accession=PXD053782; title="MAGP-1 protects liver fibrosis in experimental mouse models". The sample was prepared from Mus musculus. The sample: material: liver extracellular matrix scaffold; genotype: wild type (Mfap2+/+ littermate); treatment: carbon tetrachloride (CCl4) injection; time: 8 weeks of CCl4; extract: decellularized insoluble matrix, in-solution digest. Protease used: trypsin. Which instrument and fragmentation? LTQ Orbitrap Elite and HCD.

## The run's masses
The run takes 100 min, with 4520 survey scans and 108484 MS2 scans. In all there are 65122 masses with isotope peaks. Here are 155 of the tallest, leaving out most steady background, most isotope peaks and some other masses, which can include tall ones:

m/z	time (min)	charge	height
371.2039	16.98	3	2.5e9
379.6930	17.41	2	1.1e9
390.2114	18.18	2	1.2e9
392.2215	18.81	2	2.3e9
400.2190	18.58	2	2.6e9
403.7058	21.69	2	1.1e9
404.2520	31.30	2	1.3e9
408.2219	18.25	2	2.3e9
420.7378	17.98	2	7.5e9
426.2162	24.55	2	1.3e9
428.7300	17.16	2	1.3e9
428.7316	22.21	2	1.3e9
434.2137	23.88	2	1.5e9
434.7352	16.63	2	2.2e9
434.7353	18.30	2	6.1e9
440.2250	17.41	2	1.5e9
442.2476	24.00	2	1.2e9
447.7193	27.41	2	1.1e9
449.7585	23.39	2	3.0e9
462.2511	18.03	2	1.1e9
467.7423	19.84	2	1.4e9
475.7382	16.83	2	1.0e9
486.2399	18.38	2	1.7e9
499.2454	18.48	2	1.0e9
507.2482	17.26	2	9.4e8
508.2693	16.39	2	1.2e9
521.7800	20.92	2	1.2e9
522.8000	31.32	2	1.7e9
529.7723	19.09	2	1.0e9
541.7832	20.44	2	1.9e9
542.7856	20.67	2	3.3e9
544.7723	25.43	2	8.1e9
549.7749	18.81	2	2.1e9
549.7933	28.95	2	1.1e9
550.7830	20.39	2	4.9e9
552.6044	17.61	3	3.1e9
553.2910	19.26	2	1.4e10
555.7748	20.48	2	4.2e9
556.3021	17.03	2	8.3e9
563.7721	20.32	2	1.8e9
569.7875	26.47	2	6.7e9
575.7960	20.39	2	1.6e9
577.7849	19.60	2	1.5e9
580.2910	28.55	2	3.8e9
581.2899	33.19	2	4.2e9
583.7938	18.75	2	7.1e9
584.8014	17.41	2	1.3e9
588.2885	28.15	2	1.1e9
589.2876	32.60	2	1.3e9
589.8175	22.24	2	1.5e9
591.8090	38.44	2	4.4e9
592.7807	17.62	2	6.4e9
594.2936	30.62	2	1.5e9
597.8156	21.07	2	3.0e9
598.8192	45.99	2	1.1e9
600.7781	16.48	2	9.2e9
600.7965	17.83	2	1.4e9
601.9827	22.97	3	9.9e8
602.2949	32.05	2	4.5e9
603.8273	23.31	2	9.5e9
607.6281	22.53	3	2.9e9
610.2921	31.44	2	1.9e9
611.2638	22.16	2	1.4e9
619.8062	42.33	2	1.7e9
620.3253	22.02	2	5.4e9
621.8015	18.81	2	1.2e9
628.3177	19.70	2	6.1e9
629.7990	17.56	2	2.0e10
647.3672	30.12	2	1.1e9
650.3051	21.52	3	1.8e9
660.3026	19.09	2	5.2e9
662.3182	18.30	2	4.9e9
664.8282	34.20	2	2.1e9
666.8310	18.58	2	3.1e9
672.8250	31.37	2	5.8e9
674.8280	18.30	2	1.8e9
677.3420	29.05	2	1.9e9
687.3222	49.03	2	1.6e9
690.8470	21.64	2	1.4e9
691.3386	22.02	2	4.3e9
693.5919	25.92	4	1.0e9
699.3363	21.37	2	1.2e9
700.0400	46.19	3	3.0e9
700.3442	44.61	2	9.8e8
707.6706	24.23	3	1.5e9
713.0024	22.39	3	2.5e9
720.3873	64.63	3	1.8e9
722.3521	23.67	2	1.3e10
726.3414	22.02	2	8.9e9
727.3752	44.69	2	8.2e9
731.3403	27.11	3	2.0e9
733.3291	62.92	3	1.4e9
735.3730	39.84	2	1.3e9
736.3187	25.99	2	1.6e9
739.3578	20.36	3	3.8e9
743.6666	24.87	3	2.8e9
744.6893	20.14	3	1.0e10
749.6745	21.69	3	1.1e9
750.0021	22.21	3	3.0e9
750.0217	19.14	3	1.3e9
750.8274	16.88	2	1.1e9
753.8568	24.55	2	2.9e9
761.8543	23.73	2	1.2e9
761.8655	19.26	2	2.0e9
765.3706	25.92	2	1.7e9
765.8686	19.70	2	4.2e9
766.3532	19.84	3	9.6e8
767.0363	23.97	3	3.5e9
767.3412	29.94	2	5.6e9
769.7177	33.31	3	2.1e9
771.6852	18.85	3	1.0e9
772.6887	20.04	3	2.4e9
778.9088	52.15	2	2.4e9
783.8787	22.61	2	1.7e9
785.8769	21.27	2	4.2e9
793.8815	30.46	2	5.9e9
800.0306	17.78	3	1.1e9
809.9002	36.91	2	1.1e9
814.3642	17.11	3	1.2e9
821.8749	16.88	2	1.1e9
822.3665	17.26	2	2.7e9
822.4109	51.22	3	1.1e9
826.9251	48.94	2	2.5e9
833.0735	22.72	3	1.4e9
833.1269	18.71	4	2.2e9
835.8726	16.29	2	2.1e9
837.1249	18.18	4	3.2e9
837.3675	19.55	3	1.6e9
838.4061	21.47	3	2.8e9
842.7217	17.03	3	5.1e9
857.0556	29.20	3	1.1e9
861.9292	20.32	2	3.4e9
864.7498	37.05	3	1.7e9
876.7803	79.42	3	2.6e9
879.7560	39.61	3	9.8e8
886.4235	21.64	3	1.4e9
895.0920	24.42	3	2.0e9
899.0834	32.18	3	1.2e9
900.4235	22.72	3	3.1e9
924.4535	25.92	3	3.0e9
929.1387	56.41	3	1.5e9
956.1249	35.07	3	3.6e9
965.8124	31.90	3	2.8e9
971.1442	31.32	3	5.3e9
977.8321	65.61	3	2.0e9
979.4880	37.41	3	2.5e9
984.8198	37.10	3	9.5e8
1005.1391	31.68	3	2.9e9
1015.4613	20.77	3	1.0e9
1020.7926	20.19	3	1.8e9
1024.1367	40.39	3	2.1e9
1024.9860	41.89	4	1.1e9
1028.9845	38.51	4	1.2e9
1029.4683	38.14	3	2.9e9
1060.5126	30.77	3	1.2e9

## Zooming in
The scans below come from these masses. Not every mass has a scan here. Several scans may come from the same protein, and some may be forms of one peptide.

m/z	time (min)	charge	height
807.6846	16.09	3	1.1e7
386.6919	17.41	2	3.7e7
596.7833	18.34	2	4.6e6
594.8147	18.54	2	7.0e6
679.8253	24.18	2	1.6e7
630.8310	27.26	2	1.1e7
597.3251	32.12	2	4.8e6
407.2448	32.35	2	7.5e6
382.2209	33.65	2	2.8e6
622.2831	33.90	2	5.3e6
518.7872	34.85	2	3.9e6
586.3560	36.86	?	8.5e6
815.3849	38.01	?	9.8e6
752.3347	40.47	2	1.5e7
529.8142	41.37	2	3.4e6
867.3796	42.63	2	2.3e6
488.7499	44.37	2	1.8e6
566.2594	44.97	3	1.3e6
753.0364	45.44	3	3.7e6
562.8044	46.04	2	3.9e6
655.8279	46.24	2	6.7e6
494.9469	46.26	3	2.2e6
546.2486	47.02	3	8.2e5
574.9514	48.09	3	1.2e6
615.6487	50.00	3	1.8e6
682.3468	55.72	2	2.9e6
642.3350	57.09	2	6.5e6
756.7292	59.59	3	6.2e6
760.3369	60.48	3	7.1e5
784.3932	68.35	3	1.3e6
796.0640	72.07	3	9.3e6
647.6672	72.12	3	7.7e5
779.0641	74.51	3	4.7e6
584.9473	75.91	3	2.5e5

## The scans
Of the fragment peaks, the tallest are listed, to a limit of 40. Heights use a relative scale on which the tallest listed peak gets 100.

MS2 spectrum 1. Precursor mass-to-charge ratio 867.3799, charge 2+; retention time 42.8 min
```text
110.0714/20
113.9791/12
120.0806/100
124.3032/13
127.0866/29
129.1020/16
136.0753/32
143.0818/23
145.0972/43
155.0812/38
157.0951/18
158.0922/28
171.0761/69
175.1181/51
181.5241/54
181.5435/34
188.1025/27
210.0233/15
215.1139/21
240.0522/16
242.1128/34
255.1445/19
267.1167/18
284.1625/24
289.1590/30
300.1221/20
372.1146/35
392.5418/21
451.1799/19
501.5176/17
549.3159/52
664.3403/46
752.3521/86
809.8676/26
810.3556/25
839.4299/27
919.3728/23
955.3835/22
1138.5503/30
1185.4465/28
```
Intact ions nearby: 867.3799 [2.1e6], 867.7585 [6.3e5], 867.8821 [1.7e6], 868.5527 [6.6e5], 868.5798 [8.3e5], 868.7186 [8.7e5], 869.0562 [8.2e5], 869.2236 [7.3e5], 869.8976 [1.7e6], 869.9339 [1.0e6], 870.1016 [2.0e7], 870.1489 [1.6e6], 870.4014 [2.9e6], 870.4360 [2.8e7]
Suggested sequence: DDFNSGYRDDFLGGR, 0.99
Protein: Eukaryotic translation initiation factor 4H (Eif4h, Q9WUK2)
Peaks accounted for: {"F immonium": 120.0806, "y13^2": 752.3521, "y5": 549.3159, "y1": 175.1181, "y6": 664.3403, "Y immonium": 136.0753, "y10-17": 1138.5503, "y3": 289.1590, "b10": 1185.4465, "y1-17": 158.0922, "y14^2": 809.8676, "b8": 955.3835, "y2-17": 215.1139}

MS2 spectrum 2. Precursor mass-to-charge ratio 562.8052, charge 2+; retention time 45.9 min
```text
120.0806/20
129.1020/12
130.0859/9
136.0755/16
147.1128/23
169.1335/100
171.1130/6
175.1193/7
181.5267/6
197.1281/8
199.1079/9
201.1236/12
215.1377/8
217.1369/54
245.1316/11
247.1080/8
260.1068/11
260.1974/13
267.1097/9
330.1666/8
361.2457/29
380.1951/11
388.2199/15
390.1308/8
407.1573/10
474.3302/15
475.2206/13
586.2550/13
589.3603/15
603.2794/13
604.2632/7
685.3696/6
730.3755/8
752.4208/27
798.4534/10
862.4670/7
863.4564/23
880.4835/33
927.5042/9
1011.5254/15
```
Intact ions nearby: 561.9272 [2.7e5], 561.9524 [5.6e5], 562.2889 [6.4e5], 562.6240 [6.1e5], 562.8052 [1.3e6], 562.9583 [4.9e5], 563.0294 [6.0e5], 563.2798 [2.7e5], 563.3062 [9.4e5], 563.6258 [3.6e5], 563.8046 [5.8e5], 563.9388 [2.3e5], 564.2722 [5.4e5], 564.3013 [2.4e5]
Suggested sequence: LMQYDITIK, 0.99
Protein: Inter-alpha-trypsin inhibitor heavy chain H1 (Itih1, Q61702)
Peaks accounted for: {"a2": 217.1369, "y7": 880.4835, "y3": 361.2457, "y6": 752.4208, "y7-17": 863.4564, "y1": 147.1128, "Y immonium": 136.0755, "y8": 1011.5254, "y4": 474.3302, "y5": 589.3603, "y2": 260.1974, "y1-18": 129.1020, "b2": 245.1316, "internal-MQ": 260.1068, "internal-QYD": 407.1573, "y1-17": 130.0859, "internal-IT": 215.1377, "internal-IT-18": 197.1281, "internal-DIT": 330.1666, "y7-18": 862.4670}

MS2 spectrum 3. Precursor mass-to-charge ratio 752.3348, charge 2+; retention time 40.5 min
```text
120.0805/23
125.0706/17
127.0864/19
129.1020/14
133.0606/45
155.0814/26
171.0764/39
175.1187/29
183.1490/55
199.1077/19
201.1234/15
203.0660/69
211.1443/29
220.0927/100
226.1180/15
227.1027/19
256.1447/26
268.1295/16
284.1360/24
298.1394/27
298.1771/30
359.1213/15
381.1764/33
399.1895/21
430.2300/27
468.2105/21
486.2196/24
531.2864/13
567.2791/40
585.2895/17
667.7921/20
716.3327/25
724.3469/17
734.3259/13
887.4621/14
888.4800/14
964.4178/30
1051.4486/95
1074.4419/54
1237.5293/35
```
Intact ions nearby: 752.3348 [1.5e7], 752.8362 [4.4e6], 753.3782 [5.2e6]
Suggested sequence: TPEASVMNEDPISN, 0.99
Protein: Torsin-1A-interacting protein 1 (Tor1aip1, Q921T2)
Peaks accounted for: {"y2": 220.0927, "y2-17": 203.0660, "internal-PI-28": 183.1490, "b10": 1074.4419, "y1": 133.0606, "b6-18": 567.2791, "b4-18": 381.1764, "internal-PIS": 298.1771, "internal-PI": 211.1443, "internal-PEA": 298.1394, "y4": 430.2300, "b7": 716.3327, "b5": 486.2196, "b4": 399.1895, "b5-18": 468.2105, "b2": 199.1077, "internal-PE": 227.1027, "b6": 585.2895, "internal-NED": 359.1213, "internal-IS": 201.1234}

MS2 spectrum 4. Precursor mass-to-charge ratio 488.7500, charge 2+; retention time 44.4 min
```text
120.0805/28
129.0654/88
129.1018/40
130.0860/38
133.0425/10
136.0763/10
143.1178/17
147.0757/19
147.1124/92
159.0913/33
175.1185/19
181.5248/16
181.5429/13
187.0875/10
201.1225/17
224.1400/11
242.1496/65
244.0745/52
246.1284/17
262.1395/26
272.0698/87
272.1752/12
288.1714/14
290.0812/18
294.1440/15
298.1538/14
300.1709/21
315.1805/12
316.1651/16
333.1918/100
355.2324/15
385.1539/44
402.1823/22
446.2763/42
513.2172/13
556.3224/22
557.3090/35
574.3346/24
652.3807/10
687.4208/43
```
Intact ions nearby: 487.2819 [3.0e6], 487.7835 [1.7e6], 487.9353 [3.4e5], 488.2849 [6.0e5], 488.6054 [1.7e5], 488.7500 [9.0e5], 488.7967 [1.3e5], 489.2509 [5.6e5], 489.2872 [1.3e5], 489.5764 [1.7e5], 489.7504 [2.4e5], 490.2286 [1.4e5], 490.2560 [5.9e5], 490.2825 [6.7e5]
Suggested sequence: EC[Carbamidomethyl]LQLWK, 0.99
Protein: Cap-specific mRNA (nucleoside-2'-O-)-methyltransferase 1 (Cmtr1, Q9DBC3)
Peaks accounted for: {"y2": 333.1918, "y1": 147.1124, "b2-18": 272.0698, "internal-LQ": 242.1496, "b3-18": 385.1539, "y5": 687.4208, "y3": 446.2763, "y1-18": 129.1018, "y1-17": 130.0860, "y4-17": 557.3090, "W immonium": 159.0913, "y4": 574.3346, "y4-18": 556.3224, "internal-C[Carbamidomethyl]LQ": 402.1823, "internal-LW": 300.1709, "b2": 290.0812, "y2-17": 316.1651, "internal-LQL": 355.2324, "b4-18": 513.2172, "y2-18": 315.1805, "internal-LW-28": 272.1752, "C(cam) immonium": 133.0425}

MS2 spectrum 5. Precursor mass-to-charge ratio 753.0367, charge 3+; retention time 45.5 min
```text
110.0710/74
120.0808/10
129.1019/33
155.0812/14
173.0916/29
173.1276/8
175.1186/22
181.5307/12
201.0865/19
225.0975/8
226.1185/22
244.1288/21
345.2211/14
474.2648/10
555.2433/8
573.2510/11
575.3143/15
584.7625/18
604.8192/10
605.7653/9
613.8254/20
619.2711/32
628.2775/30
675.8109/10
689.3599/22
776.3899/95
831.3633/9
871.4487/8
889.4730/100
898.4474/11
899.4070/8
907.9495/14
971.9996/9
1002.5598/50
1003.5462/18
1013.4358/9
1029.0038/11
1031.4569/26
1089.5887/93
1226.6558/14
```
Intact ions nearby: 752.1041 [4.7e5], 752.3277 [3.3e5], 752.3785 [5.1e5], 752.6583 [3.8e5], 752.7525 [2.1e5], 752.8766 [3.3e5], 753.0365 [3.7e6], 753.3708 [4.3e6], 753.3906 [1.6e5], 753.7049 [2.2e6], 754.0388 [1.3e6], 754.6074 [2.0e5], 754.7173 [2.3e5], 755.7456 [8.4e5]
Suggested sequence: AEDKEEESLHSIISNTEAVR, 0.99
Protein: Heat shock protein 75 kDa, mitochondrial (Trap1, Q9CQN1)
Peaks accounted for: {"y8": 889.4730, "y7": 776.3899, "y10": 1089.5887, "H immonium": 110.0710, "y9": 1002.5598, "b11-18^2": 619.2711, "b11^2": 628.2775, "a2": 173.0916, "b9": 1031.4569, "y6": 689.3599, "y1": 175.1186, "internal-DK": 244.1288, "y11^2": 613.8254, "b2": 201.0865, "b10^2": 584.7625, "y5": 575.3143, "y3": 345.2211, "y11": 1226.6558, "y18^2": 1029.0038, "b5": 573.2510, "y16-18^2": 898.4474, "y11-18^2": 604.8192, "y4": 474.2648, "b12-18^2": 675.8109, "b9-18": 1013.4358, "y8-18": 871.4487, "b5-18": 555.2433, "internal-HS": 225.0975}

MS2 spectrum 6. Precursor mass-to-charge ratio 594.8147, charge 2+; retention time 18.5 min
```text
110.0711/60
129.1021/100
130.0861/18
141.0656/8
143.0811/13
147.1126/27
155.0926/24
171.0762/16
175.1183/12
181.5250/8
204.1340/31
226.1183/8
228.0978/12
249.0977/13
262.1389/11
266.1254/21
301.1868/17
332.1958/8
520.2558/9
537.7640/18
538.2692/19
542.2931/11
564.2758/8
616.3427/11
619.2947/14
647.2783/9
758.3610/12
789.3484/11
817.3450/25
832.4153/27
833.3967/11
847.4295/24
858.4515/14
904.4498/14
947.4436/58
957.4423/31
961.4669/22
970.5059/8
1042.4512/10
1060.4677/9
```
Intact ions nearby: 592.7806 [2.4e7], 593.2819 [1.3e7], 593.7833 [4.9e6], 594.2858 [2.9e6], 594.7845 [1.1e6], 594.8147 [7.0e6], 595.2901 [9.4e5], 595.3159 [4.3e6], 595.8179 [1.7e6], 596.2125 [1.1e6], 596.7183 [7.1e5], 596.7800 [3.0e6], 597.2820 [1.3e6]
Suggested sequence: LKDSEAELQR, 0.90
Protein: Septin-7 (Septin7, O55131)
Peaks accounted for: {"y8": 947.4436, "y7": 832.4153, "y9^2": 538.2692, "y1": 175.1183, "y5": 616.3427}

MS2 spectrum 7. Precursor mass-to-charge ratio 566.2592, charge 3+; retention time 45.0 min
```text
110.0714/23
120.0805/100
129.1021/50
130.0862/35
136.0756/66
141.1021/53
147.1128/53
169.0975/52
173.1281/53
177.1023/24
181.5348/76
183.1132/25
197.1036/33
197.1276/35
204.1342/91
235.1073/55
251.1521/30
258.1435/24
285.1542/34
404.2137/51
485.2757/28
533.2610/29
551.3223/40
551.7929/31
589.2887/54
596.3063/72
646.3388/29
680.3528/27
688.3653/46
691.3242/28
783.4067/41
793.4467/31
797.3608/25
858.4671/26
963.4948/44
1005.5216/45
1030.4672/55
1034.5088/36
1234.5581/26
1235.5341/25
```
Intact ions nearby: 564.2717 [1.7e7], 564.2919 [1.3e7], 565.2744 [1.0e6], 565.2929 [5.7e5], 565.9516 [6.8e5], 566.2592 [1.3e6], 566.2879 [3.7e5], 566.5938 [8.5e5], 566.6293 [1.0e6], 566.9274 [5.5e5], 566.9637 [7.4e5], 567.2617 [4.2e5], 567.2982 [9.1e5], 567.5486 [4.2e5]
Suggested sequence: LSDFGFSC[Carbamidomethyl]HLEAGEK, 0.99
Protein: Phosphorylase b kinase gamma catalytic chain, liver/testis isoform (Phkg2, Q9DB30)
Peaks accounted for: {"F immonium": 120.0805, "y9": 1030.4672, "y1": 147.1128, "a2": 173.1281, "y4": 404.2137, "y1-18": 129.1021, "y7": 783.4067, "y1-17": 130.0862, "y5": 533.2610, "y6": 646.3388, "y12^2": 691.3242, "y11": 1234.5581, "b2-18": 183.1132, "y2-18": 258.1435, "H immonium": 110.0714}

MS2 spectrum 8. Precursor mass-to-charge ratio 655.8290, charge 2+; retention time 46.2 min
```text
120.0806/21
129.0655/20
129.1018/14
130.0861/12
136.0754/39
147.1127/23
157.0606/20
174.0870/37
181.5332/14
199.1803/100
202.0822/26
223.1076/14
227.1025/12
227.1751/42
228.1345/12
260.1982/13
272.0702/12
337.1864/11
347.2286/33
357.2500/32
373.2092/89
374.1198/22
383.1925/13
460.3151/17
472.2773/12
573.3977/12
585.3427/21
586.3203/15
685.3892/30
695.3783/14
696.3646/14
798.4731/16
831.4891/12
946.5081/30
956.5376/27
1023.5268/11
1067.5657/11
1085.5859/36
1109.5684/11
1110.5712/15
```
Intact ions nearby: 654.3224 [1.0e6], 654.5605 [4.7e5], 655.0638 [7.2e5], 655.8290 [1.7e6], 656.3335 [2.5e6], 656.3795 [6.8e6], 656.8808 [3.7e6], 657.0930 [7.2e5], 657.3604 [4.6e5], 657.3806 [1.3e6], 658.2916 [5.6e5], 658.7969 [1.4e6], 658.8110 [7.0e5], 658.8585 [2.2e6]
Suggested sequence: NSYDEEIISLK, 0.99
Protein: Desmoplakin (Dsp, E9Q557)
Peaks accounted for: {"Y immonium": 136.0754, "a2": 174.0870, "y3": 347.2286, "y8": 946.5081, "b2": 202.0822, "y1": 147.1127, "internal-DEE": 374.1198, "y4": 460.3151, "y9 isotope": 1110.5712, "y1-18": 129.1018, "y2": 260.1982, "y7": 831.4891, "y1-17": 130.0861, "y5": 573.3977, "y9": 1109.5684}
Apparently also in the isolation window: LLEGTIVNVPEK, charge 2, m/z 656.38; its peaks: b2 227.1751, y3 373.2092, y4 472.2773, y5 586.3203, y6 685.3892, y7 798.4731, y9 956.5376, y10 1085.5859

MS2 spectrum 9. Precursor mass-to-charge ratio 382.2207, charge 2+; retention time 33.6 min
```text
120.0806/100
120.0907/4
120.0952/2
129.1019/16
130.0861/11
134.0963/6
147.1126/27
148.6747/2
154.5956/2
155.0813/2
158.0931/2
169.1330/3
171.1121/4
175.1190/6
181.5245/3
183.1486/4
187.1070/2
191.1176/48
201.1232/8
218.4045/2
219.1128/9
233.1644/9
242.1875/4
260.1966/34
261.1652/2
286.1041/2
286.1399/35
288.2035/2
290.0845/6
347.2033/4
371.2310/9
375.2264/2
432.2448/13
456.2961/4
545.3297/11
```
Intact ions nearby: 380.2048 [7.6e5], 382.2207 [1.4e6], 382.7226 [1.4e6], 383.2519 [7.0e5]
Suggested sequence: AFIGDIK, 0.90
Protein: Inter-alpha-trypsin inhibitor heavy chain H1 (Itih1, Q61702)
Peaks accounted for: {"F immonium": 120.0806, "a2": 191.1176, "internal-IGD": 286.1399, "y2": 260.1966, "y1": 147.1126, "y1-18": 129.1019, "y4": 432.2448, "y5": 545.3297, "y1-17": 130.0861, "b2": 219.1128, "y2-18": 242.1875, "internal-IG": 171.1121, "y3": 375.2264}

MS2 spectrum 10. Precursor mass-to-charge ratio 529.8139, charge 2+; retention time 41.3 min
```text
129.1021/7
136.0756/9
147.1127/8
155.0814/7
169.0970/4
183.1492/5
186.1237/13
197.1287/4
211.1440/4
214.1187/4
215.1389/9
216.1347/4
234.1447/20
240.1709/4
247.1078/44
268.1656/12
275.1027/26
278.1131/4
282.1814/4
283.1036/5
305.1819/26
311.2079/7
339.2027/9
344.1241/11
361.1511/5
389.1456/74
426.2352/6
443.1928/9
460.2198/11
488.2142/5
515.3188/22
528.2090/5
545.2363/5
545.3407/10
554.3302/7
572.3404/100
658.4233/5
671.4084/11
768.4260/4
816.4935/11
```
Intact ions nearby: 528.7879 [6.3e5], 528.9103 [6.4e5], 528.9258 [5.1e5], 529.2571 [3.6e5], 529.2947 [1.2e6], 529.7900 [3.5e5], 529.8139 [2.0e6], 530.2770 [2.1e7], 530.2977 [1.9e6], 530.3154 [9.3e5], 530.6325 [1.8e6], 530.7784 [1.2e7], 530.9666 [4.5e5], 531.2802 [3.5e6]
Suggested sequence: EIGTLATVVR, 0.90
Protein: ABI gene family member 3 (Abi3, Q8BYZ1)
Peaks accounted for: {"y8": 816.4935, "y5": 545.3407, "a2": 215.1389, "y6": 658.4233}

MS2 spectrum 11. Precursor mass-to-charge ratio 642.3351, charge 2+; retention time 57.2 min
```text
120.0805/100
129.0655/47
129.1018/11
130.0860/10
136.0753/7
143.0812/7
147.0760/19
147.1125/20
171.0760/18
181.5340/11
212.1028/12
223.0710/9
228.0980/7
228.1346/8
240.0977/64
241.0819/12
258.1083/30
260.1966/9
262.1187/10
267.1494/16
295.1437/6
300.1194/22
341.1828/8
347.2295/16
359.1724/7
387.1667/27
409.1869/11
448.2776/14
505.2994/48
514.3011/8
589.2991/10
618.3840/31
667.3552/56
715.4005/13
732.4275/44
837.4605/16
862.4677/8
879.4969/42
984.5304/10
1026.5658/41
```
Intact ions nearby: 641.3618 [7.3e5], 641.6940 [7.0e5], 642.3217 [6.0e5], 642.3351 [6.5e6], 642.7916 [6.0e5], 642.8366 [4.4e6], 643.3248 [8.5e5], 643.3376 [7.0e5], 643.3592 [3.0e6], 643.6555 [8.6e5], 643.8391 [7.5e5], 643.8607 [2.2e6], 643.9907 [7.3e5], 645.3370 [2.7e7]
Suggested sequence: EQFFNLGTSIK, 0.99
Protein: 3 beta-hydroxysteroid dehydrogenase/Delta 5-->4-isomerase type 3 (Hsd3b3, P26150)
Peaks accounted for: {"F immonium": 120.0805, "b2-18": 240.0977, "y5": 505.2994, "y7": 732.4275, "y8": 879.4969, "y9": 1026.5658, "y6": 618.3840, "b2": 258.1083, "b3-18": 387.1667, "y1": 147.1125, "y3": 347.2295, "internal-FF-28": 267.1494, "y4": 448.2776, "y7-17": 715.4005, "b2-17": 241.0819, "internal-FFN": 409.1869, "y1-18": 129.1018, "internal-FN": 262.1187, "y1-17": 130.0860, "y2": 260.1966, "internal-NL": 228.1346, "y8-17": 862.4677, "internal-FF": 295.1437}

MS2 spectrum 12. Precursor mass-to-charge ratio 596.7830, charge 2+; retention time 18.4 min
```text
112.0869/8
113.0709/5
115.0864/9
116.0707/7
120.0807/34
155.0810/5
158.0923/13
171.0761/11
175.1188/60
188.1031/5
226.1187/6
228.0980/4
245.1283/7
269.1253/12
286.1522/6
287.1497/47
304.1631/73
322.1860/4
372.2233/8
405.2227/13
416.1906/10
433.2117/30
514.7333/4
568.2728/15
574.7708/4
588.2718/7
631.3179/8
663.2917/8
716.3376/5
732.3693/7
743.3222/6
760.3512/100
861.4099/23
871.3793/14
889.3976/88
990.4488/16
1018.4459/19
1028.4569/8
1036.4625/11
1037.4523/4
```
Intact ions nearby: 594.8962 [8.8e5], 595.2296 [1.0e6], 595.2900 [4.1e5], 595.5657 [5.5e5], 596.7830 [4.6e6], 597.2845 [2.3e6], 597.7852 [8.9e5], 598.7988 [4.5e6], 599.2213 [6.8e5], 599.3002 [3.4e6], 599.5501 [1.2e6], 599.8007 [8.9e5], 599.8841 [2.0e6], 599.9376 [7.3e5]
Suggested sequence: FREPTEEER, 0.99
Protein: Eukaryotic translation initiation factor 4H (Eif4h, Q9WUK2)
Peaks accounted for: {"b6": 760.3512, "b7": 889.3976, "y2": 304.1631, "y1": 175.1188, "b2-17": 287.1497, "F immonium": 120.0807, "b3": 433.2117, "a7": 861.4099, "b8": 1018.4459, "a8": 990.4488, "b7-18": 871.3793, "y1-17": 158.0923, "a3": 405.2227, "b3-17": 416.1906, "b5": 631.3179, "y5": 663.2917, "R-17 immonium": 112.0869, "y8-17": 1028.4569, "a6": 732.3693, "parent-17^2": 588.2718, "b6-17": 743.3222, "y2-18": 286.1522, "y8-17^2": 514.7333}

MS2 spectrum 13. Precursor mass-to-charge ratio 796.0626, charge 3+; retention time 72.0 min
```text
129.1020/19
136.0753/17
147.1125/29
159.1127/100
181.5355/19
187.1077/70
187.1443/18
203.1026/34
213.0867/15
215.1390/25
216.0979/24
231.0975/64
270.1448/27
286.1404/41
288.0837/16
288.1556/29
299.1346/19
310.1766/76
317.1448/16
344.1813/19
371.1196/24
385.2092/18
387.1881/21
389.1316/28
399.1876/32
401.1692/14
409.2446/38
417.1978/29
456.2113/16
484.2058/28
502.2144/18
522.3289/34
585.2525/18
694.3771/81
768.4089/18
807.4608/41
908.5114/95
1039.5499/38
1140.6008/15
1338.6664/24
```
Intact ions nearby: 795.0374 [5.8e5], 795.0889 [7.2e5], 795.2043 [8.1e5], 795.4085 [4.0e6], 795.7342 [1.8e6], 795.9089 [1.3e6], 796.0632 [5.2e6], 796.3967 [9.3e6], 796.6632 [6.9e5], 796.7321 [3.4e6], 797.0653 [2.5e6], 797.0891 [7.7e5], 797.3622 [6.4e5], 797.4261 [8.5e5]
Suggested sequence: SVTELN[Deamidated]GDTITNTMTLGDIVYK, 0.85; or SVTELNGDTITN[Deamidated]TMTLGDIVYK, 0.05
Too few site-determining ions to place the modification firmly.
Protein: Fatty acid-binding protein, liver (Fabp1, P12710)
Fragments explained for the leading candidate: {"a2": 159.1127, "y8": 908.5114, "y6": 694.3771, "y2": 310.1766, "b2": 187.1077, "internal-TE": 231.0975, "y7": 807.4608, "internal-LN[Deamidated]G": 286.1404, "y9": 1039.5499, "y3": 409.2446, "y4": 522.3289, "internal-TE-28": 203.1026, "b4-18": 399.1876, "b4": 417.1978, "y1": 147.1125, "b3": 288.1556, "internal-N[Deamidated]GDT": 389.1316, "b3-18": 270.1448, "internal-TI": 215.1390, "internal-TN": 216.0979, "y12-17": 1338.6664, "internal-GDTI": 387.1881, "internal-TNT-18": 299.1346, "y1-18": 129.1020, "internal-TEL": 344.1813, "internal-TI-28": 187.1443, "internal-GDIV": 385.2092, "Y immonium": 136.0753, "internal-N[Deamidated]GD": 288.0837, "internal-TNT": 317.1448, "y10": 1140.6008, "internal-TE-18": 213.0867, "internal-LN[Deamidated]GD": 401.1692}

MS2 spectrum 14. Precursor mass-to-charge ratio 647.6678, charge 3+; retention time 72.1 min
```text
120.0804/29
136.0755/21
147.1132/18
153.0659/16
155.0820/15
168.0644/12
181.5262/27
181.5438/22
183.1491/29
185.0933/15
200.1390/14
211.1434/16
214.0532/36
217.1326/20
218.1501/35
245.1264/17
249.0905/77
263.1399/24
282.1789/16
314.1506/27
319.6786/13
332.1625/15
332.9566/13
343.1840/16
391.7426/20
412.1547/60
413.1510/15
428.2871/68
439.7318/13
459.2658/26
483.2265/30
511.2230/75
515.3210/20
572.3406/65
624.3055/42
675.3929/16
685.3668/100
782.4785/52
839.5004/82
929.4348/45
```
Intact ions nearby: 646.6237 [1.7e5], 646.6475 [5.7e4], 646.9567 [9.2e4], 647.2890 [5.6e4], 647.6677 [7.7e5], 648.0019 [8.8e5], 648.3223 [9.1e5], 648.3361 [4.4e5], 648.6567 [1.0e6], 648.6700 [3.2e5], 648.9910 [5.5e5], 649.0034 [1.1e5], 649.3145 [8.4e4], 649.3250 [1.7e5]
Suggested sequence: TM[Oxidation]YVIPFSM[Oxidation]GPLGSPLAK, 0.99
Protein: Phosphoenolpyruvate carboxykinase, cytosolic [GTP] (Pck1, Q9Z2V4)
Peaks accounted for: {"y9": 839.5004, "b2": 249.0905, "b4": 511.2230, "y4": 428.2871, "y6": 572.3406, "b3": 412.1547, "y8": 782.4785, "b5": 624.3055, "y2": 218.1501, "a4": 483.2265, "internal-IP-28": 183.1491, "F immonium": 120.0804, "internal-PFS-18": 314.1506, "internal-YV": 263.1399, "Y immonium": 136.0755, "internal-PF-28": 217.1326, "y5": 515.3210, "y8^2": 391.7426, "y1": 147.1132, "internal-PF": 245.1264, "internal-IP": 211.1434, "internal-PFS": 332.1625, "b2-64": 185.0933, "internal-GP": 155.0820, "y2-18": 200.1390}

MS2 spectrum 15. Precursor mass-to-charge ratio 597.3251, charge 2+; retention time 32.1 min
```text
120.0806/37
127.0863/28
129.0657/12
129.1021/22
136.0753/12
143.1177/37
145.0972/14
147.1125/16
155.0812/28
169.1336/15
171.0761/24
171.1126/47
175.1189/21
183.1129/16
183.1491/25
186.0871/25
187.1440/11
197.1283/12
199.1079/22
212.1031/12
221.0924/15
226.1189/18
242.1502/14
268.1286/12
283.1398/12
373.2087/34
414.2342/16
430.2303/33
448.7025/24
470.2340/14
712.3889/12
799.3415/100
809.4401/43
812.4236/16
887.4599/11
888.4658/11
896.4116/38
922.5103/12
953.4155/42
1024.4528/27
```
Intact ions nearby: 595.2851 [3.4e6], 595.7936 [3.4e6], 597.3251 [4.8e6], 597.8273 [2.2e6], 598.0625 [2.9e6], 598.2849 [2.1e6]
Suggested sequence: TPVSPPELPEK, 0.98
Protein: EEF1A lysine methyltransferase 4 (Eef1akmt4, P0DPE0) (or a close relative)
Peaks accounted for: {"a2": 171.1126, "y7": 809.4401, "y3": 373.2087, "b2": 199.1079, "y1-18": 129.1021, "y1": 147.1125, "y6": 712.3889}

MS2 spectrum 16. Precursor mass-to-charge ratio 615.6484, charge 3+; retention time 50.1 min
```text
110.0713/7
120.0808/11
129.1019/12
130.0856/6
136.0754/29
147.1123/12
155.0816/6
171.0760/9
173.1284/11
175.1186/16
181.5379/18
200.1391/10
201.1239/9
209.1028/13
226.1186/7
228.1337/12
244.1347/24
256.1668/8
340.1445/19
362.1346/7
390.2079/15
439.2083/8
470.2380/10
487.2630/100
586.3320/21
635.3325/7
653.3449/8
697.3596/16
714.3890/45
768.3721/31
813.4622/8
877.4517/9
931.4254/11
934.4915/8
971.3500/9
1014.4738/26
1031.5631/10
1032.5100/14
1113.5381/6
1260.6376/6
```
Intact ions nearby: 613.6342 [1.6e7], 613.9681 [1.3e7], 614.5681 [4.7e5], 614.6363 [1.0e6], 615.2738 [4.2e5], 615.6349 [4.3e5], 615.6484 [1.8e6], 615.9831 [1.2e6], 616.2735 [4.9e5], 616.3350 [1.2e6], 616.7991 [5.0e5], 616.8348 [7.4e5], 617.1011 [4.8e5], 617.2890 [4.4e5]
Suggested sequence: AHMVTLDYTVQVPGTGR, 0.99
Protein: Glycine N-methyltransferase (Gnmt, Q9QXF8)
Peaks accounted for: {"y5": 487.2630, "y7": 714.3890, "b7": 768.3721, "Y immonium": 136.0754, "b9-18": 1014.4738, "y5^2": 244.1347, "y6": 586.3320, "b3": 340.1445, "y1": 175.1186, "y7-17": 697.3596, "y4": 390.2079, "b2": 209.1028, "internal-VQ": 228.1337, "b8": 931.4254, "internal-VT-28": 173.1284, "internal-VQ-28": 200.1391, "y5-17": 470.2380, "internal-VT": 201.1239, "b6": 653.3449, "y8": 813.4622, "b4": 439.2083, "b6-18": 635.3325, "H immonium": 110.0713, "b10-18": 1113.5381, "internal-PG": 155.0816}

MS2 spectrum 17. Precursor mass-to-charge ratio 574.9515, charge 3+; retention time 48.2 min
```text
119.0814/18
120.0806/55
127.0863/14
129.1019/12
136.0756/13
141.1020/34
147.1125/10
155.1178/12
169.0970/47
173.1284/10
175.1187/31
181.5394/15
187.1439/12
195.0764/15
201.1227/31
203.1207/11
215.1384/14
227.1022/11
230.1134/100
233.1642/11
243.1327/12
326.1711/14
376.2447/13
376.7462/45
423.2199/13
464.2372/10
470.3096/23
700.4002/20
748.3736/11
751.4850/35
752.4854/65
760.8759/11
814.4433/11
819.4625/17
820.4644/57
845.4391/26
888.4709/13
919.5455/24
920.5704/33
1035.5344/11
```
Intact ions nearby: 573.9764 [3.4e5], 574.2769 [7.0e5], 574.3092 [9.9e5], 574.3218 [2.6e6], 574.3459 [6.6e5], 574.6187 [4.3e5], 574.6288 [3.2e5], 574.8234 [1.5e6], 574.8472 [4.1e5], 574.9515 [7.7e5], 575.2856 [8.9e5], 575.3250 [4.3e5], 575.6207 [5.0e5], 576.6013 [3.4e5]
Suggested sequence: LGESC[Carbamidomethyl]IFAPANVTSEK, 0.90
Protein: 3-hydroxyacyl-CoA dehydrogenase type-2 (Hsd17b10, A2AFQ2)
Peaks accounted for: {"F immonium": 120.0806, "y8": 845.4391, "y8^2": 423.2199, "y1-18": 129.1019, "y7": 748.3736, "y4": 464.2372, "y1": 147.1125}

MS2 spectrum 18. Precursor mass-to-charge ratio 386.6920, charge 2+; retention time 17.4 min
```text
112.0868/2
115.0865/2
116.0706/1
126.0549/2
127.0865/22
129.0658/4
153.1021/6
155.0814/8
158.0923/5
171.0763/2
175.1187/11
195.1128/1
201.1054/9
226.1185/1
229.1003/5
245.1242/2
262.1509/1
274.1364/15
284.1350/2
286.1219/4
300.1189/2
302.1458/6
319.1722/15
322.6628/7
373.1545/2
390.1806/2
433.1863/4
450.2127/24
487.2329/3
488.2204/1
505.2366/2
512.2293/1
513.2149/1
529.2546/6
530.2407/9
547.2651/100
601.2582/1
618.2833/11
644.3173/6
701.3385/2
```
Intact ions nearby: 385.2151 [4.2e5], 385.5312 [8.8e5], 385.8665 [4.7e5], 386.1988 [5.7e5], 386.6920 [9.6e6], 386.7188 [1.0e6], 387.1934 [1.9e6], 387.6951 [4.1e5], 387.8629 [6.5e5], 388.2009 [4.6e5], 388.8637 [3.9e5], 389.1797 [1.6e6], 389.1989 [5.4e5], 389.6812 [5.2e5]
Suggested sequence: AGPPMGSR, 0.99
Protein: Eukaryotic translation initiation factor 4H (Eif4h, Q9WUK2)
Peaks accounted for: {"y5": 547.2651, "y4": 450.2127, "internal-GP-28": 127.0865, "y3": 319.1722, "y5^2": 274.1364, "y1": 175.1187, "internal-PM-28": 201.1054, "y5-17": 530.2407, "internal-GP": 155.0814, "y6^2": 322.6628, "y5-18": 529.2546, "y6": 644.3173, "y3-17": 302.1458, "y1-17": 158.0923, "internal-PM": 229.1003, "b2": 129.0658, "y4-17": 433.1863, "internal-PMG": 286.1219, "R-17 immonium": 112.0868, "internal-PMGS": 373.1545, "y2-17": 245.1242, "y7": 701.3385, "b3": 226.1185, "y2": 262.1509, "internal-PP": 195.1128}

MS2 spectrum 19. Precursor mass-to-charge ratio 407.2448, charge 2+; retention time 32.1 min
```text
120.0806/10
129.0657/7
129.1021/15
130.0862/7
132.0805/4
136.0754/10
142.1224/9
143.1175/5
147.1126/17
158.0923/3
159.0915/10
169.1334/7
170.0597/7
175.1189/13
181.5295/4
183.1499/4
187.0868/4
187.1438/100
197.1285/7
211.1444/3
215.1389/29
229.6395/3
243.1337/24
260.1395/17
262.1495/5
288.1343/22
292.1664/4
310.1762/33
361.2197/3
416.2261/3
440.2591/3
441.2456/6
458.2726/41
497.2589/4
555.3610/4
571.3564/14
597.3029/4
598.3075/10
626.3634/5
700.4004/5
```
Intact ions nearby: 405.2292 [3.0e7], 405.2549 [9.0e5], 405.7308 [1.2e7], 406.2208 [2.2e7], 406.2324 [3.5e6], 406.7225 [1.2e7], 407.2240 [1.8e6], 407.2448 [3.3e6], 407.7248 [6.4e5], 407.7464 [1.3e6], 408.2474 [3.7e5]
Suggested sequence: LEIPVSR, 0.99
Protein: Tight junction-associated protein 1 (Tjap1, Q9DCD5)
Peaks accounted for: {"y4": 458.2726, "a2": 215.1389, "b2": 243.1337, "y5": 571.3564, "y1": 175.1189, "y4-17": 441.2456, "y6": 700.4004, "y2": 262.1495, "y3": 361.2197, "y1-17": 158.0923, "y4-18": 440.2591, "y4^2": 229.6395}

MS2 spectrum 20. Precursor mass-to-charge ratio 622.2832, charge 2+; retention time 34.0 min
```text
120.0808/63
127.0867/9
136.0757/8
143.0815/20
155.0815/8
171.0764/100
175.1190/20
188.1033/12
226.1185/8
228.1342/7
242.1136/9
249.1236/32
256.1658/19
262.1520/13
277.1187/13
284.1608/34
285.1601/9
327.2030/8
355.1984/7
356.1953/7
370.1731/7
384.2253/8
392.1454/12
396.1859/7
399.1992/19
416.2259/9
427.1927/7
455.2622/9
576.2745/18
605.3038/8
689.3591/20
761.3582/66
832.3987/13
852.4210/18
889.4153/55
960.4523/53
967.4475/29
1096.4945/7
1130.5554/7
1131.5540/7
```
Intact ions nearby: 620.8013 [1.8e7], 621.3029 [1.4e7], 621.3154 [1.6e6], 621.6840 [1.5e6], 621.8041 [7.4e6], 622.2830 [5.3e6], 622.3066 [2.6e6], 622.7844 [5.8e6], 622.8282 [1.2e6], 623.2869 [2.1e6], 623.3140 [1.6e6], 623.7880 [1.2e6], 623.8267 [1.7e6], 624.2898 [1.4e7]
Suggested sequence: FEDYLNAESR, 0.99
Protein: Septin-7 (Septin7, O55131)
Peaks accounted for: {"F immonium": 120.0808, "a2": 249.1236, "y8": 967.4475, "y6": 689.3591, "y1": 175.1190, "y5": 576.2745, "y7": 852.4210, "y2": 262.1520, "b2": 277.1187, "b3": 392.1454, "Y immonium": 136.0757, "y9": 1096.4945}

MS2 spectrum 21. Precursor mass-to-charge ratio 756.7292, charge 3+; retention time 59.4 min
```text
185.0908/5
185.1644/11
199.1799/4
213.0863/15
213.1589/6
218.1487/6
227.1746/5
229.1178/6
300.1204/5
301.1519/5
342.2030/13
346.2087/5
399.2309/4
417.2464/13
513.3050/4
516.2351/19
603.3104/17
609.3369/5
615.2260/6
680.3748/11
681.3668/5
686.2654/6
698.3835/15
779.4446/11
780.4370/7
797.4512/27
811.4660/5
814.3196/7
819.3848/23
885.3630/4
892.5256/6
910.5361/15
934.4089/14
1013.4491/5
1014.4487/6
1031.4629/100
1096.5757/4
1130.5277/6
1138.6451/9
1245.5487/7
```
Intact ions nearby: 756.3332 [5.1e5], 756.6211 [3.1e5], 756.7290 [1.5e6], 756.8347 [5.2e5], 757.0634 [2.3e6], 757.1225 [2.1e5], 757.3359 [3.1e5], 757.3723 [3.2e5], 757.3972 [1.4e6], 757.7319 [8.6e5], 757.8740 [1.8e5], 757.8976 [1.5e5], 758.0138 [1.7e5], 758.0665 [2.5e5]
Suggested sequence: LVGQGATAVLLDVPDSEGEAQAK, 0.99
Protein: 3-hydroxyacyl-CoA dehydrogenase type-2 (Hsd17b10, A2AFQ2)
Peaks accounted for: {"y10": 1031.4629, "b9": 797.4512, "y8": 819.3848, "y10^2": 516.2351, "y6": 603.3104, "b8": 698.3835, "b10": 910.5361, "internal-PD": 213.0863, "y9": 934.4089, "internal-LLD": 342.2030, "y4": 417.2464, "b9-18": 779.4446, "a2": 185.1644, "b8-18": 680.3748, "b12": 1138.6451, "y12": 1245.5487, "y2": 218.1487, "b10-18": 892.5256, "internal-LD": 229.1178, "internal-PDSEGE": 615.2260, "b2": 213.1589, "y10-18 isotope": 1014.4487, "y11": 1130.5277, "internal-LL": 227.1746, "y10-18": 1013.4491, "internal-GATA": 301.1519, "y3": 346.2087, "b7-18": 609.3369, "internal-PDS": 300.1204, "internal-PD-28": 185.0908, "internal-LL-28": 199.1799}

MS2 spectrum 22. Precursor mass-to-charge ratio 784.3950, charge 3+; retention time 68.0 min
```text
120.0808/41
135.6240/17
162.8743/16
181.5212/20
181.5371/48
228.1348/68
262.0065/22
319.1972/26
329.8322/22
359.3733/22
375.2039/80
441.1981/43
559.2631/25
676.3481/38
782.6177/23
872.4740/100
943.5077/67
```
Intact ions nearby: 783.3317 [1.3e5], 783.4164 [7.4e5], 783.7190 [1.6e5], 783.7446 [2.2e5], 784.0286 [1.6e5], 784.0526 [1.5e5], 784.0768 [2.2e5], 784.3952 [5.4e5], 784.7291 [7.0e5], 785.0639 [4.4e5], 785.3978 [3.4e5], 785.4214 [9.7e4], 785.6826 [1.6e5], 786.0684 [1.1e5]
Suggested sequence: INFLVNNGGGQFM[Oxidation]APVEDITAK, 0.90
Protein: Peroxisomal trans-2-enoyl-CoA reductase (Pecr, Q99MZ7)
Peaks accounted for: {"b8": 872.4740, "b3": 375.2039, "b2": 228.1348, "y9": 943.5077, "internal-PVED": 441.1981, "F immonium": 120.0808, "y6": 676.3481, "y3": 319.1972}

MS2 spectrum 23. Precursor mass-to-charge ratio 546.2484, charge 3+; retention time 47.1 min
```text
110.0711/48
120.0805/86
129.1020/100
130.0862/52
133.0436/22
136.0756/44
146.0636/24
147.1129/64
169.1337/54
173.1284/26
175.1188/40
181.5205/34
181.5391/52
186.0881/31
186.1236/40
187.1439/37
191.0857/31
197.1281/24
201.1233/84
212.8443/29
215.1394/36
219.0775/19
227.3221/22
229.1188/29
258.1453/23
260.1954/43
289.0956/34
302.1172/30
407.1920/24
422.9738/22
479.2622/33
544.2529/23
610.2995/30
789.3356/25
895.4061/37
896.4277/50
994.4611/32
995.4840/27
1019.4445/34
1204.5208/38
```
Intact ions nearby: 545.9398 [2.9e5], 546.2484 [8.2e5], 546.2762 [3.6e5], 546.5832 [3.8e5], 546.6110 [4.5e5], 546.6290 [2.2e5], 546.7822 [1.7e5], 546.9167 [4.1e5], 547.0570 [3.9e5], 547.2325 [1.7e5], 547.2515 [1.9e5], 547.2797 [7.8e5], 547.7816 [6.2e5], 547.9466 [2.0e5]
Suggested sequence: MSTLGQMVNMHMEK, 0.99
Protein: ABI gene family member 3 (Abi3, Q8BYZ1)
Peaks accounted for: {"y1-18": 129.1020, "y1": 147.1129, "y1-17": 130.0862, "H immonium": 110.0711, "y10": 1204.5208, "y8": 1019.4445, "a2": 191.0857, "b3-18": 302.1172, "y6": 789.3356, "y3": 407.1920, "y4": 544.2529, "y2-18": 258.1453, "b2": 219.0775}

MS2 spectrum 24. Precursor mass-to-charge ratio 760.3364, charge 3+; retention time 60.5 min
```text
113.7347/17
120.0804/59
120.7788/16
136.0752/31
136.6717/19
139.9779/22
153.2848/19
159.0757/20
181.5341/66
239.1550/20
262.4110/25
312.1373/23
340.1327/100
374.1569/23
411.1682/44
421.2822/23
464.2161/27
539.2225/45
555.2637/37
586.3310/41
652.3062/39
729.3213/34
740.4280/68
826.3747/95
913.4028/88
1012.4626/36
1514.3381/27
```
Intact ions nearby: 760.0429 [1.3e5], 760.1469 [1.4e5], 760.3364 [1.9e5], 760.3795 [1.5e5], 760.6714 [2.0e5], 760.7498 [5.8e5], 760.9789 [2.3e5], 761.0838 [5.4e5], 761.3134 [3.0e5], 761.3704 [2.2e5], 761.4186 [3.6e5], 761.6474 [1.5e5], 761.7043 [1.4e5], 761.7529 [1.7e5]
Suggested sequence: C[Pyro-carbamidomethyl]PVAQLEQDDQVSPSSTFC[Carbamidomethyl]K, 0.40
Protein: Beta-arrestin-2 (Arrb2, Q91YI4), if the peptide is right
Peaks accounted for: {"b3": 340.1327, "y7": 826.3747, "y8": 913.4028, "F immonium": 120.0804, "b5": 539.2225, "b4": 411.1682, "b6": 652.3062, "y4": 555.2637, "y9": 1012.4626, "y6": 729.3213, "a3": 312.1373}

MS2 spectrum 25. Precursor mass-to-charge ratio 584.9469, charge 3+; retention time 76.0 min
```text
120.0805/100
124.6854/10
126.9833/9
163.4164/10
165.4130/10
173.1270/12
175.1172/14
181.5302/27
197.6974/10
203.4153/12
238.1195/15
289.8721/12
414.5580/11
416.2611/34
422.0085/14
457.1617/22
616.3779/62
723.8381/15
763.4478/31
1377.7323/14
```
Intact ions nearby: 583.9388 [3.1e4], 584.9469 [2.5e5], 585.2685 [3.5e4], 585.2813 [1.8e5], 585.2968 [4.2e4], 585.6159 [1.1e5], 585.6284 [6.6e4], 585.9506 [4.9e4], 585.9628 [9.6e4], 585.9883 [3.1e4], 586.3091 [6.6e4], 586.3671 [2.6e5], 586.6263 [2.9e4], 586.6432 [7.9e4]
Suggested sequence: GPTMPDEDFFSLIQR, 0.90
Protein: G-protein-signaling modulator 1 (Gpsm1, Q6IR34)
Peaks accounted for: {"F immonium": 120.0805, "y5": 616.3779, "y3": 416.2611, "y6": 763.4478, "b3-18": 238.1195, "y1": 175.1172}

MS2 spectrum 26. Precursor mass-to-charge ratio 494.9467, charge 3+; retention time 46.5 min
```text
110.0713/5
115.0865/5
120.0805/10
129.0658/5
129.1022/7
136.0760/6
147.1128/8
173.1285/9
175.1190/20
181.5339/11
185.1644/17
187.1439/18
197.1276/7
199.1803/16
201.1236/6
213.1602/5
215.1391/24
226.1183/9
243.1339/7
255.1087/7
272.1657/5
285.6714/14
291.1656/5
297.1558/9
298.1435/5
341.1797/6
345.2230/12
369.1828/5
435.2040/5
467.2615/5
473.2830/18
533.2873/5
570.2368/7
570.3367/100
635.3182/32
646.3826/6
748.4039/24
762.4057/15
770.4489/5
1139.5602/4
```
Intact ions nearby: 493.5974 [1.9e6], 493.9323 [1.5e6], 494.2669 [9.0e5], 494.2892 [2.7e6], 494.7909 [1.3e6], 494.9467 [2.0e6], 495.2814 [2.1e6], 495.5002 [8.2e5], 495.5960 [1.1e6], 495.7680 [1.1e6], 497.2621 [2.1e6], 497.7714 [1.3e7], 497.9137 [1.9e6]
Suggested sequence: VIQGSLDSLPQAVR, 0.90
Protein: Phosphoenolpyruvate carboxykinase, cytosolic [GTP] (Pck1, Q9Z2V4)
Peaks accounted for: {"y5": 570.3367, "y1": 175.1190, "y4": 473.2830, "a2": 185.1644, "y5^2": 285.6714, "y3": 345.2230, "internal-PQ": 226.1183, "internal-SL-28": 173.1285, "internal-PQA": 297.1558, "internal-SL": 201.1236, "b2": 213.1602, "y7": 770.4489, "b5-18": 467.2615}

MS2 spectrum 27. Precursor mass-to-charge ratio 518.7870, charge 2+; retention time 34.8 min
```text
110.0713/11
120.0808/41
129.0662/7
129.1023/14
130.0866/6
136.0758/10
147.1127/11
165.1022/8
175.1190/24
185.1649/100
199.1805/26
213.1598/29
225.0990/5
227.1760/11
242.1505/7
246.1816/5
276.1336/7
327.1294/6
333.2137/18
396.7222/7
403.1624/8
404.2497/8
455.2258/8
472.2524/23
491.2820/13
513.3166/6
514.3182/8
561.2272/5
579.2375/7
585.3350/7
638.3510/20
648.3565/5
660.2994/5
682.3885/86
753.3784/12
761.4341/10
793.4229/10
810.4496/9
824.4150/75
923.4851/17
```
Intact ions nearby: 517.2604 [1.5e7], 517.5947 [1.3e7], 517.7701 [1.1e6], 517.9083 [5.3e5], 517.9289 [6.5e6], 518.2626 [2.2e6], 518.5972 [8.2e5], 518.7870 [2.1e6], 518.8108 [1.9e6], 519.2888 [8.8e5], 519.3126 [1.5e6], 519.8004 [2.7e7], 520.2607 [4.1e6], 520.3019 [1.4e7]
Suggested sequence: IVADFSASVK, 0.99
Protein: GMP synthase [glutamine-hydrolyzing] (Gmps, Q3THK7)
Peaks accounted for: {"a2": 185.1649, "y8": 824.4150, "F immonium": 120.0808, "b2": 213.1598, "y6": 638.3510, "y3": 333.2137, "y9": 923.4851, "y1-18": 129.1023, "y5": 491.2820, "y7": 753.3784, "y1": 147.1127, "y4": 404.2497, "y1-17": 130.0866, "y2": 246.1816}

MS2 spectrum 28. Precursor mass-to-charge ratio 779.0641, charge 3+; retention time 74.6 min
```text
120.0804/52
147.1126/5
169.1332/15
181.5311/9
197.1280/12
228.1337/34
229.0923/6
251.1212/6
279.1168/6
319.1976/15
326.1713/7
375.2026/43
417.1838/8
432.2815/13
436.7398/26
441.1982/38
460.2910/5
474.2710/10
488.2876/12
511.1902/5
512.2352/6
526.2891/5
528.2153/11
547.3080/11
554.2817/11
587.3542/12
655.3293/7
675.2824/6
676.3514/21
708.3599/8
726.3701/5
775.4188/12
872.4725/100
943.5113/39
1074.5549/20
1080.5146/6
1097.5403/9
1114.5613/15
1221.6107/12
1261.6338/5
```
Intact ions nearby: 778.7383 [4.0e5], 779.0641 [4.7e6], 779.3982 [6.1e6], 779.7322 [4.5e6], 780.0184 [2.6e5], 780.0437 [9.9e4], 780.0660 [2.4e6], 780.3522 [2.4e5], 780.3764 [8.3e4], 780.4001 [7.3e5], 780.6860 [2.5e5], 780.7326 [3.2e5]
Compared with scan 22, this peptide measures about 15.99 Da lighter. The peaks in common include scan 22's b2, b3, y3, y6 and y9.
Suggested sequence: INFLVNNGGGQFMAPVEDITAK, 0.99
Protein: Peroxisomal trans-2-enoyl-CoA reductase (Pecr, Q99MZ7)
Peaks accounted for: {"F immonium": 120.0804, "b3": 375.2026, "y9": 943.5113, "internal-PVED": 441.1982, "b2": 228.1337, "y8^2": 436.7398, "y6": 676.3514, "y10": 1074.5549, "y3": 319.1976, "internal-PV-28": 169.1332, "b11": 1114.5613, "y4": 432.2815, "b5": 587.3542, "y7": 775.4188, "y11": 1221.6107, "b4": 488.2876, "internal-PV": 197.1280, "internal-PVEDI": 554.2817, "y5": 547.3080, "internal-NFLV": 474.2710, "b11-17": 1097.5403, "internal-PVE": 326.1713, "internal-PVEDIT": 655.3293, "internal-FM-28": 251.1212, "internal-FM": 279.1168, "internal-NN": 229.0923, "y1": 147.1126, "b12": 1261.6338, "a4": 460.2910}

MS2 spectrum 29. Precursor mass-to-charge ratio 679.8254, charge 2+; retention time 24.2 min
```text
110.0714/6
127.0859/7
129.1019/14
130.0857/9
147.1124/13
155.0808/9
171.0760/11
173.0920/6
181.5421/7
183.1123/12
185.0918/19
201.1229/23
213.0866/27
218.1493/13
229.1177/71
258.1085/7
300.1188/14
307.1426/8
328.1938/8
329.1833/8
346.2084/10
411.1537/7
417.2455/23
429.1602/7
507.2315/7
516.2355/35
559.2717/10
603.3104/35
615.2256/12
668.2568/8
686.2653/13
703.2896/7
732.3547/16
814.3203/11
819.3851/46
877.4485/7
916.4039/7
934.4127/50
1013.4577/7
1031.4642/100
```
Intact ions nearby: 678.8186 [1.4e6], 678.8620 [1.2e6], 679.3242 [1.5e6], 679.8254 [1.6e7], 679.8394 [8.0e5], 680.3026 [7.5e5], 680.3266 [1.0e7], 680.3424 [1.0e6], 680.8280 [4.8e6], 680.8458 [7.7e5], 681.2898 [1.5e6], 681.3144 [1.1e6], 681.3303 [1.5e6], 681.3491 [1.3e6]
Compared with scan 21, this peptide measures about 909.53 Da lighter. Recurring here: scan 21's y2, y3, y4, y6, y8, y9, y10 and y10^2. Shifted by that mass: that scan's b12 to 229.1177 (b2 here).
Suggested sequence: LDVPDSEGEAQAK, 0.99
Protein: 3-hydroxyacyl-CoA dehydrogenase type-2 (Hsd17b10, A2AFQ2)
Peaks accounted for: {"y10": 1031.4642, "b2": 229.1177, "y9": 934.4127, "y8": 819.3851, "y6": 603.3104, "y10^2": 516.2355, "internal-PD": 213.0866, "y4": 417.2455, "a2": 201.1229, "internal-PD-28": 185.0918, "y7": 732.3547, "internal-PDS": 300.1188, "y1-18": 129.1019, "y1": 147.1124, "y2": 218.1493, "internal-PDSEGE": 615.2256, "y3": 346.2084, "y1-17": 130.0857, "y3-17": 329.1833, "internal-GEA": 258.1085, "y10-18^2": 507.2315, "internal-PDSE": 429.1602, "y9-18": 916.4039}

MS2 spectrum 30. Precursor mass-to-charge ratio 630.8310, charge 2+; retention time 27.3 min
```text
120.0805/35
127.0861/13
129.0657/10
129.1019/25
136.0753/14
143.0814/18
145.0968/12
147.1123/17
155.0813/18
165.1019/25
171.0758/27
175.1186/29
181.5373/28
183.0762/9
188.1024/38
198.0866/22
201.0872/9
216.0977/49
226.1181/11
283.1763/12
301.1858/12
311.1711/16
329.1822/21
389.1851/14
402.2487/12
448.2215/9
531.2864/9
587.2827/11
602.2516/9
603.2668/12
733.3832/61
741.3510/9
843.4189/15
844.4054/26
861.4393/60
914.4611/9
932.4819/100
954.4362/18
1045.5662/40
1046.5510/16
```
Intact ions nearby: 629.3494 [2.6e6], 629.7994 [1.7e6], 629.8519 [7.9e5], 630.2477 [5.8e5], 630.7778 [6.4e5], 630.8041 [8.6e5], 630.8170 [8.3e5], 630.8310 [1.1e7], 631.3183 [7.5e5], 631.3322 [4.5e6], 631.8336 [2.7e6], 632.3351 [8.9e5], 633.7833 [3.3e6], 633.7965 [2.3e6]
Suggested sequence: NTLAQTTENLR, 0.99
Protein: Desmoplakin (Dsp, E9Q557)
Peaks accounted for: {"y8": 932.4819, "y6": 733.3832, "y7": 861.4393, "b2": 216.0977, "y9": 1045.5662, "a2": 188.1024, "y1": 175.1186, "y7-17": 844.4054, "b2-18": 198.0866, "b3": 329.1822, "b3-18": 311.1711, "y7-18": 843.4189, "a3": 301.1858, "y3": 402.2487, "y8-18": 914.4611, "y4": 531.2864}

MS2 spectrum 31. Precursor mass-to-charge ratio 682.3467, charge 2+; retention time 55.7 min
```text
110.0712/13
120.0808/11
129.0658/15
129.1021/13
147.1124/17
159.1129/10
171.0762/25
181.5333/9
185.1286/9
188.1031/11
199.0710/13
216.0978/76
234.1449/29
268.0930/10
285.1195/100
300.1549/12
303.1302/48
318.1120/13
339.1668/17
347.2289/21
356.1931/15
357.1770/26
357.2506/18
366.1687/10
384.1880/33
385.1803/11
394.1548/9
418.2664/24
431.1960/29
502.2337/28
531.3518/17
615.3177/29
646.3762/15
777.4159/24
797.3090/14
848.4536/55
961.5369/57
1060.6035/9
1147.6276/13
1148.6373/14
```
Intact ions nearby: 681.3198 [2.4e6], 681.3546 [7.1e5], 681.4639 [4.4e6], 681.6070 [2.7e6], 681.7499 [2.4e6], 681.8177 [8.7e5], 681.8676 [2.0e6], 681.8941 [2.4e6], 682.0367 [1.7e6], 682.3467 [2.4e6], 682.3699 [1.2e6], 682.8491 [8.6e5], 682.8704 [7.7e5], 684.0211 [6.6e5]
Suggested sequence: C[Pyro-carbamidomethyl]LHSVGC[Carbamidomethyl]PLPLK, 0.40; or TNSLVLDNC[Carbamidomethyl]ISK, 0.25
Different peptides fit this precursor.
Protein: Phosphoenolpyruvate carboxykinase, cytosolic [GTP] (Pck1, Q9Z2V4), if the peptide is right
Fragments explained for the leading candidate: {"y3": 357.2506, "y1": 147.1124, "b7": 797.3090, "y1-18": 129.1021, "H immonium": 110.0712, "b3": 394.1548}

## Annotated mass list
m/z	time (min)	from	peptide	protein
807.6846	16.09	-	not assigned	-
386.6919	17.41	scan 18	AGPPMGSR	Eif4h
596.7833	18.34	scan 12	FREPTEEER	Eif4h
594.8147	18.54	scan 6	LKDSEAELQR	Septin7
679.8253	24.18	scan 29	LDVPDSEGEAQAK	Hsd17b10
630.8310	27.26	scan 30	NTLAQTTENLR	Dsp
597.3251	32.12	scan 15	TPVSPPELPEK	Eef1akmt4 (or a close relative)
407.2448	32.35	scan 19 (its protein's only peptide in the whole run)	LEIPVSR	Tjap1 (rests on one peptide)
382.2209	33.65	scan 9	AFIGDIK	Itih1
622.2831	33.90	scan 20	FEDYLNAESR	Septin7
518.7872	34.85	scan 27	IVADFSASVK	Gmps
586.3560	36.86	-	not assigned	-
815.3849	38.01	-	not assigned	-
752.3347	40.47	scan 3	TPEASVMNEDPISN	Tor1aip1
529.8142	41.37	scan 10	EIGTLATVVR	Abi3
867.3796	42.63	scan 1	DDFNSGYRDDFLGGR	Eif4h
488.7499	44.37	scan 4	EC[Carbamidomethyl]LQLWK	Cmtr1
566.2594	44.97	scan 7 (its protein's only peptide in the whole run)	LSDFGFSC[Carbamidomethyl]HLEAGEK	Phkg2 (rests on one peptide)
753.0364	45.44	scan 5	AEDKEEESLHSIISNTEAVR	Trap1
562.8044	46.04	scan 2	LMQYDITIK	Itih1
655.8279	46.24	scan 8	NSYDEEIISLK	Dsp
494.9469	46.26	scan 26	VIQGSLDSLPQAVR	Pck1
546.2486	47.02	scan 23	MSTLGQMVNMHMEK	Abi3
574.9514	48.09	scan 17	LGESC[Carbamidomethyl]IFAPANVTSEK	Hsd17b10
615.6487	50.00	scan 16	AHMVTLDYTVQVPGTGR	Gnmt
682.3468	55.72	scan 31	C[Pyro-carbamidomethyl]LHSVGC[Carbamidomethyl]PLPLK (only a guess)	Pck1, if the peptide is right
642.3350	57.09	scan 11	EQFFNLGTSIK	Hsd3b3
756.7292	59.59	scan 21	LVGQGATAVLLDVPDSEGEAQAK	Hsd17b10
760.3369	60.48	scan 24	C[Pyro-carbamidomethyl]PVAQLEQDDQVSPSSTFC[Carbamidomethyl]K (only a guess)	Arrb2, if the peptide is right
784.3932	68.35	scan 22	INFLVNNGGGQFM[Oxidation]APVEDITAK	Pecr
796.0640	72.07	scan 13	SVTELN[Deamidated]GDTITNTMTLGDIVYK (site uncertain)	Fabp1
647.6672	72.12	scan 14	TM[Oxidation]YVIPFSM[Oxidation]GPLGSPLAK	Pck1
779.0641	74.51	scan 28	INFLVNNGGGQFMAPVEDITAK	Pecr
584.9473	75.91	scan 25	GPTMPDEDFFSLIQR	Gpsm1

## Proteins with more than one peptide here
- Scans 1, 12 and 18: 3 peptides of Eukaryotic translation initiation factor 4H (Eif4h, Q9WUK2). These scans cover residues 152-166, 176-183 and 197-205 of its 248 residues.
- Scans 2 and 9: 2 peptides of Inter-alpha-trypsin inhibitor heavy chain H1 (Itih1, Q61702). These scans cover residues 105-111 and 169-177 of its 907 residues.
- Scans 6 and 20: 2 peptides of Septin-7 (Septin7, O55131). These scans cover residues 137-146 and 371-380 of its 436 residues.
- Scans 8 and 30: 2 peptides of Desmoplakin (Dsp, E9Q557). These scans cover residues 1365-1375 and 1426-1436 of its 2883 residues.
- Scans 10 and 23: 2 peptides of ABI gene family member 3 (Abi3, Q8BYZ1). These scans cover residues 93-106 and 111-120 of its 367 residues.
- Scans 14 and 26: 2 peptides of Phosphoenolpyruvate carboxykinase, cytosolic [GTP] (Pck1, Q9Z2V4). These scans cover residues 15-28 and 138-155 of its 622 residues. Scan 31 may belong here too.
- Scans 17, 21 and 29: 3 peptides of 3-hydroxyacyl-CoA dehydrogenase type-2 (Hsd17b10, A2AFQ2). These scans cover residues 30-52 and 54-69 of its 271 residues.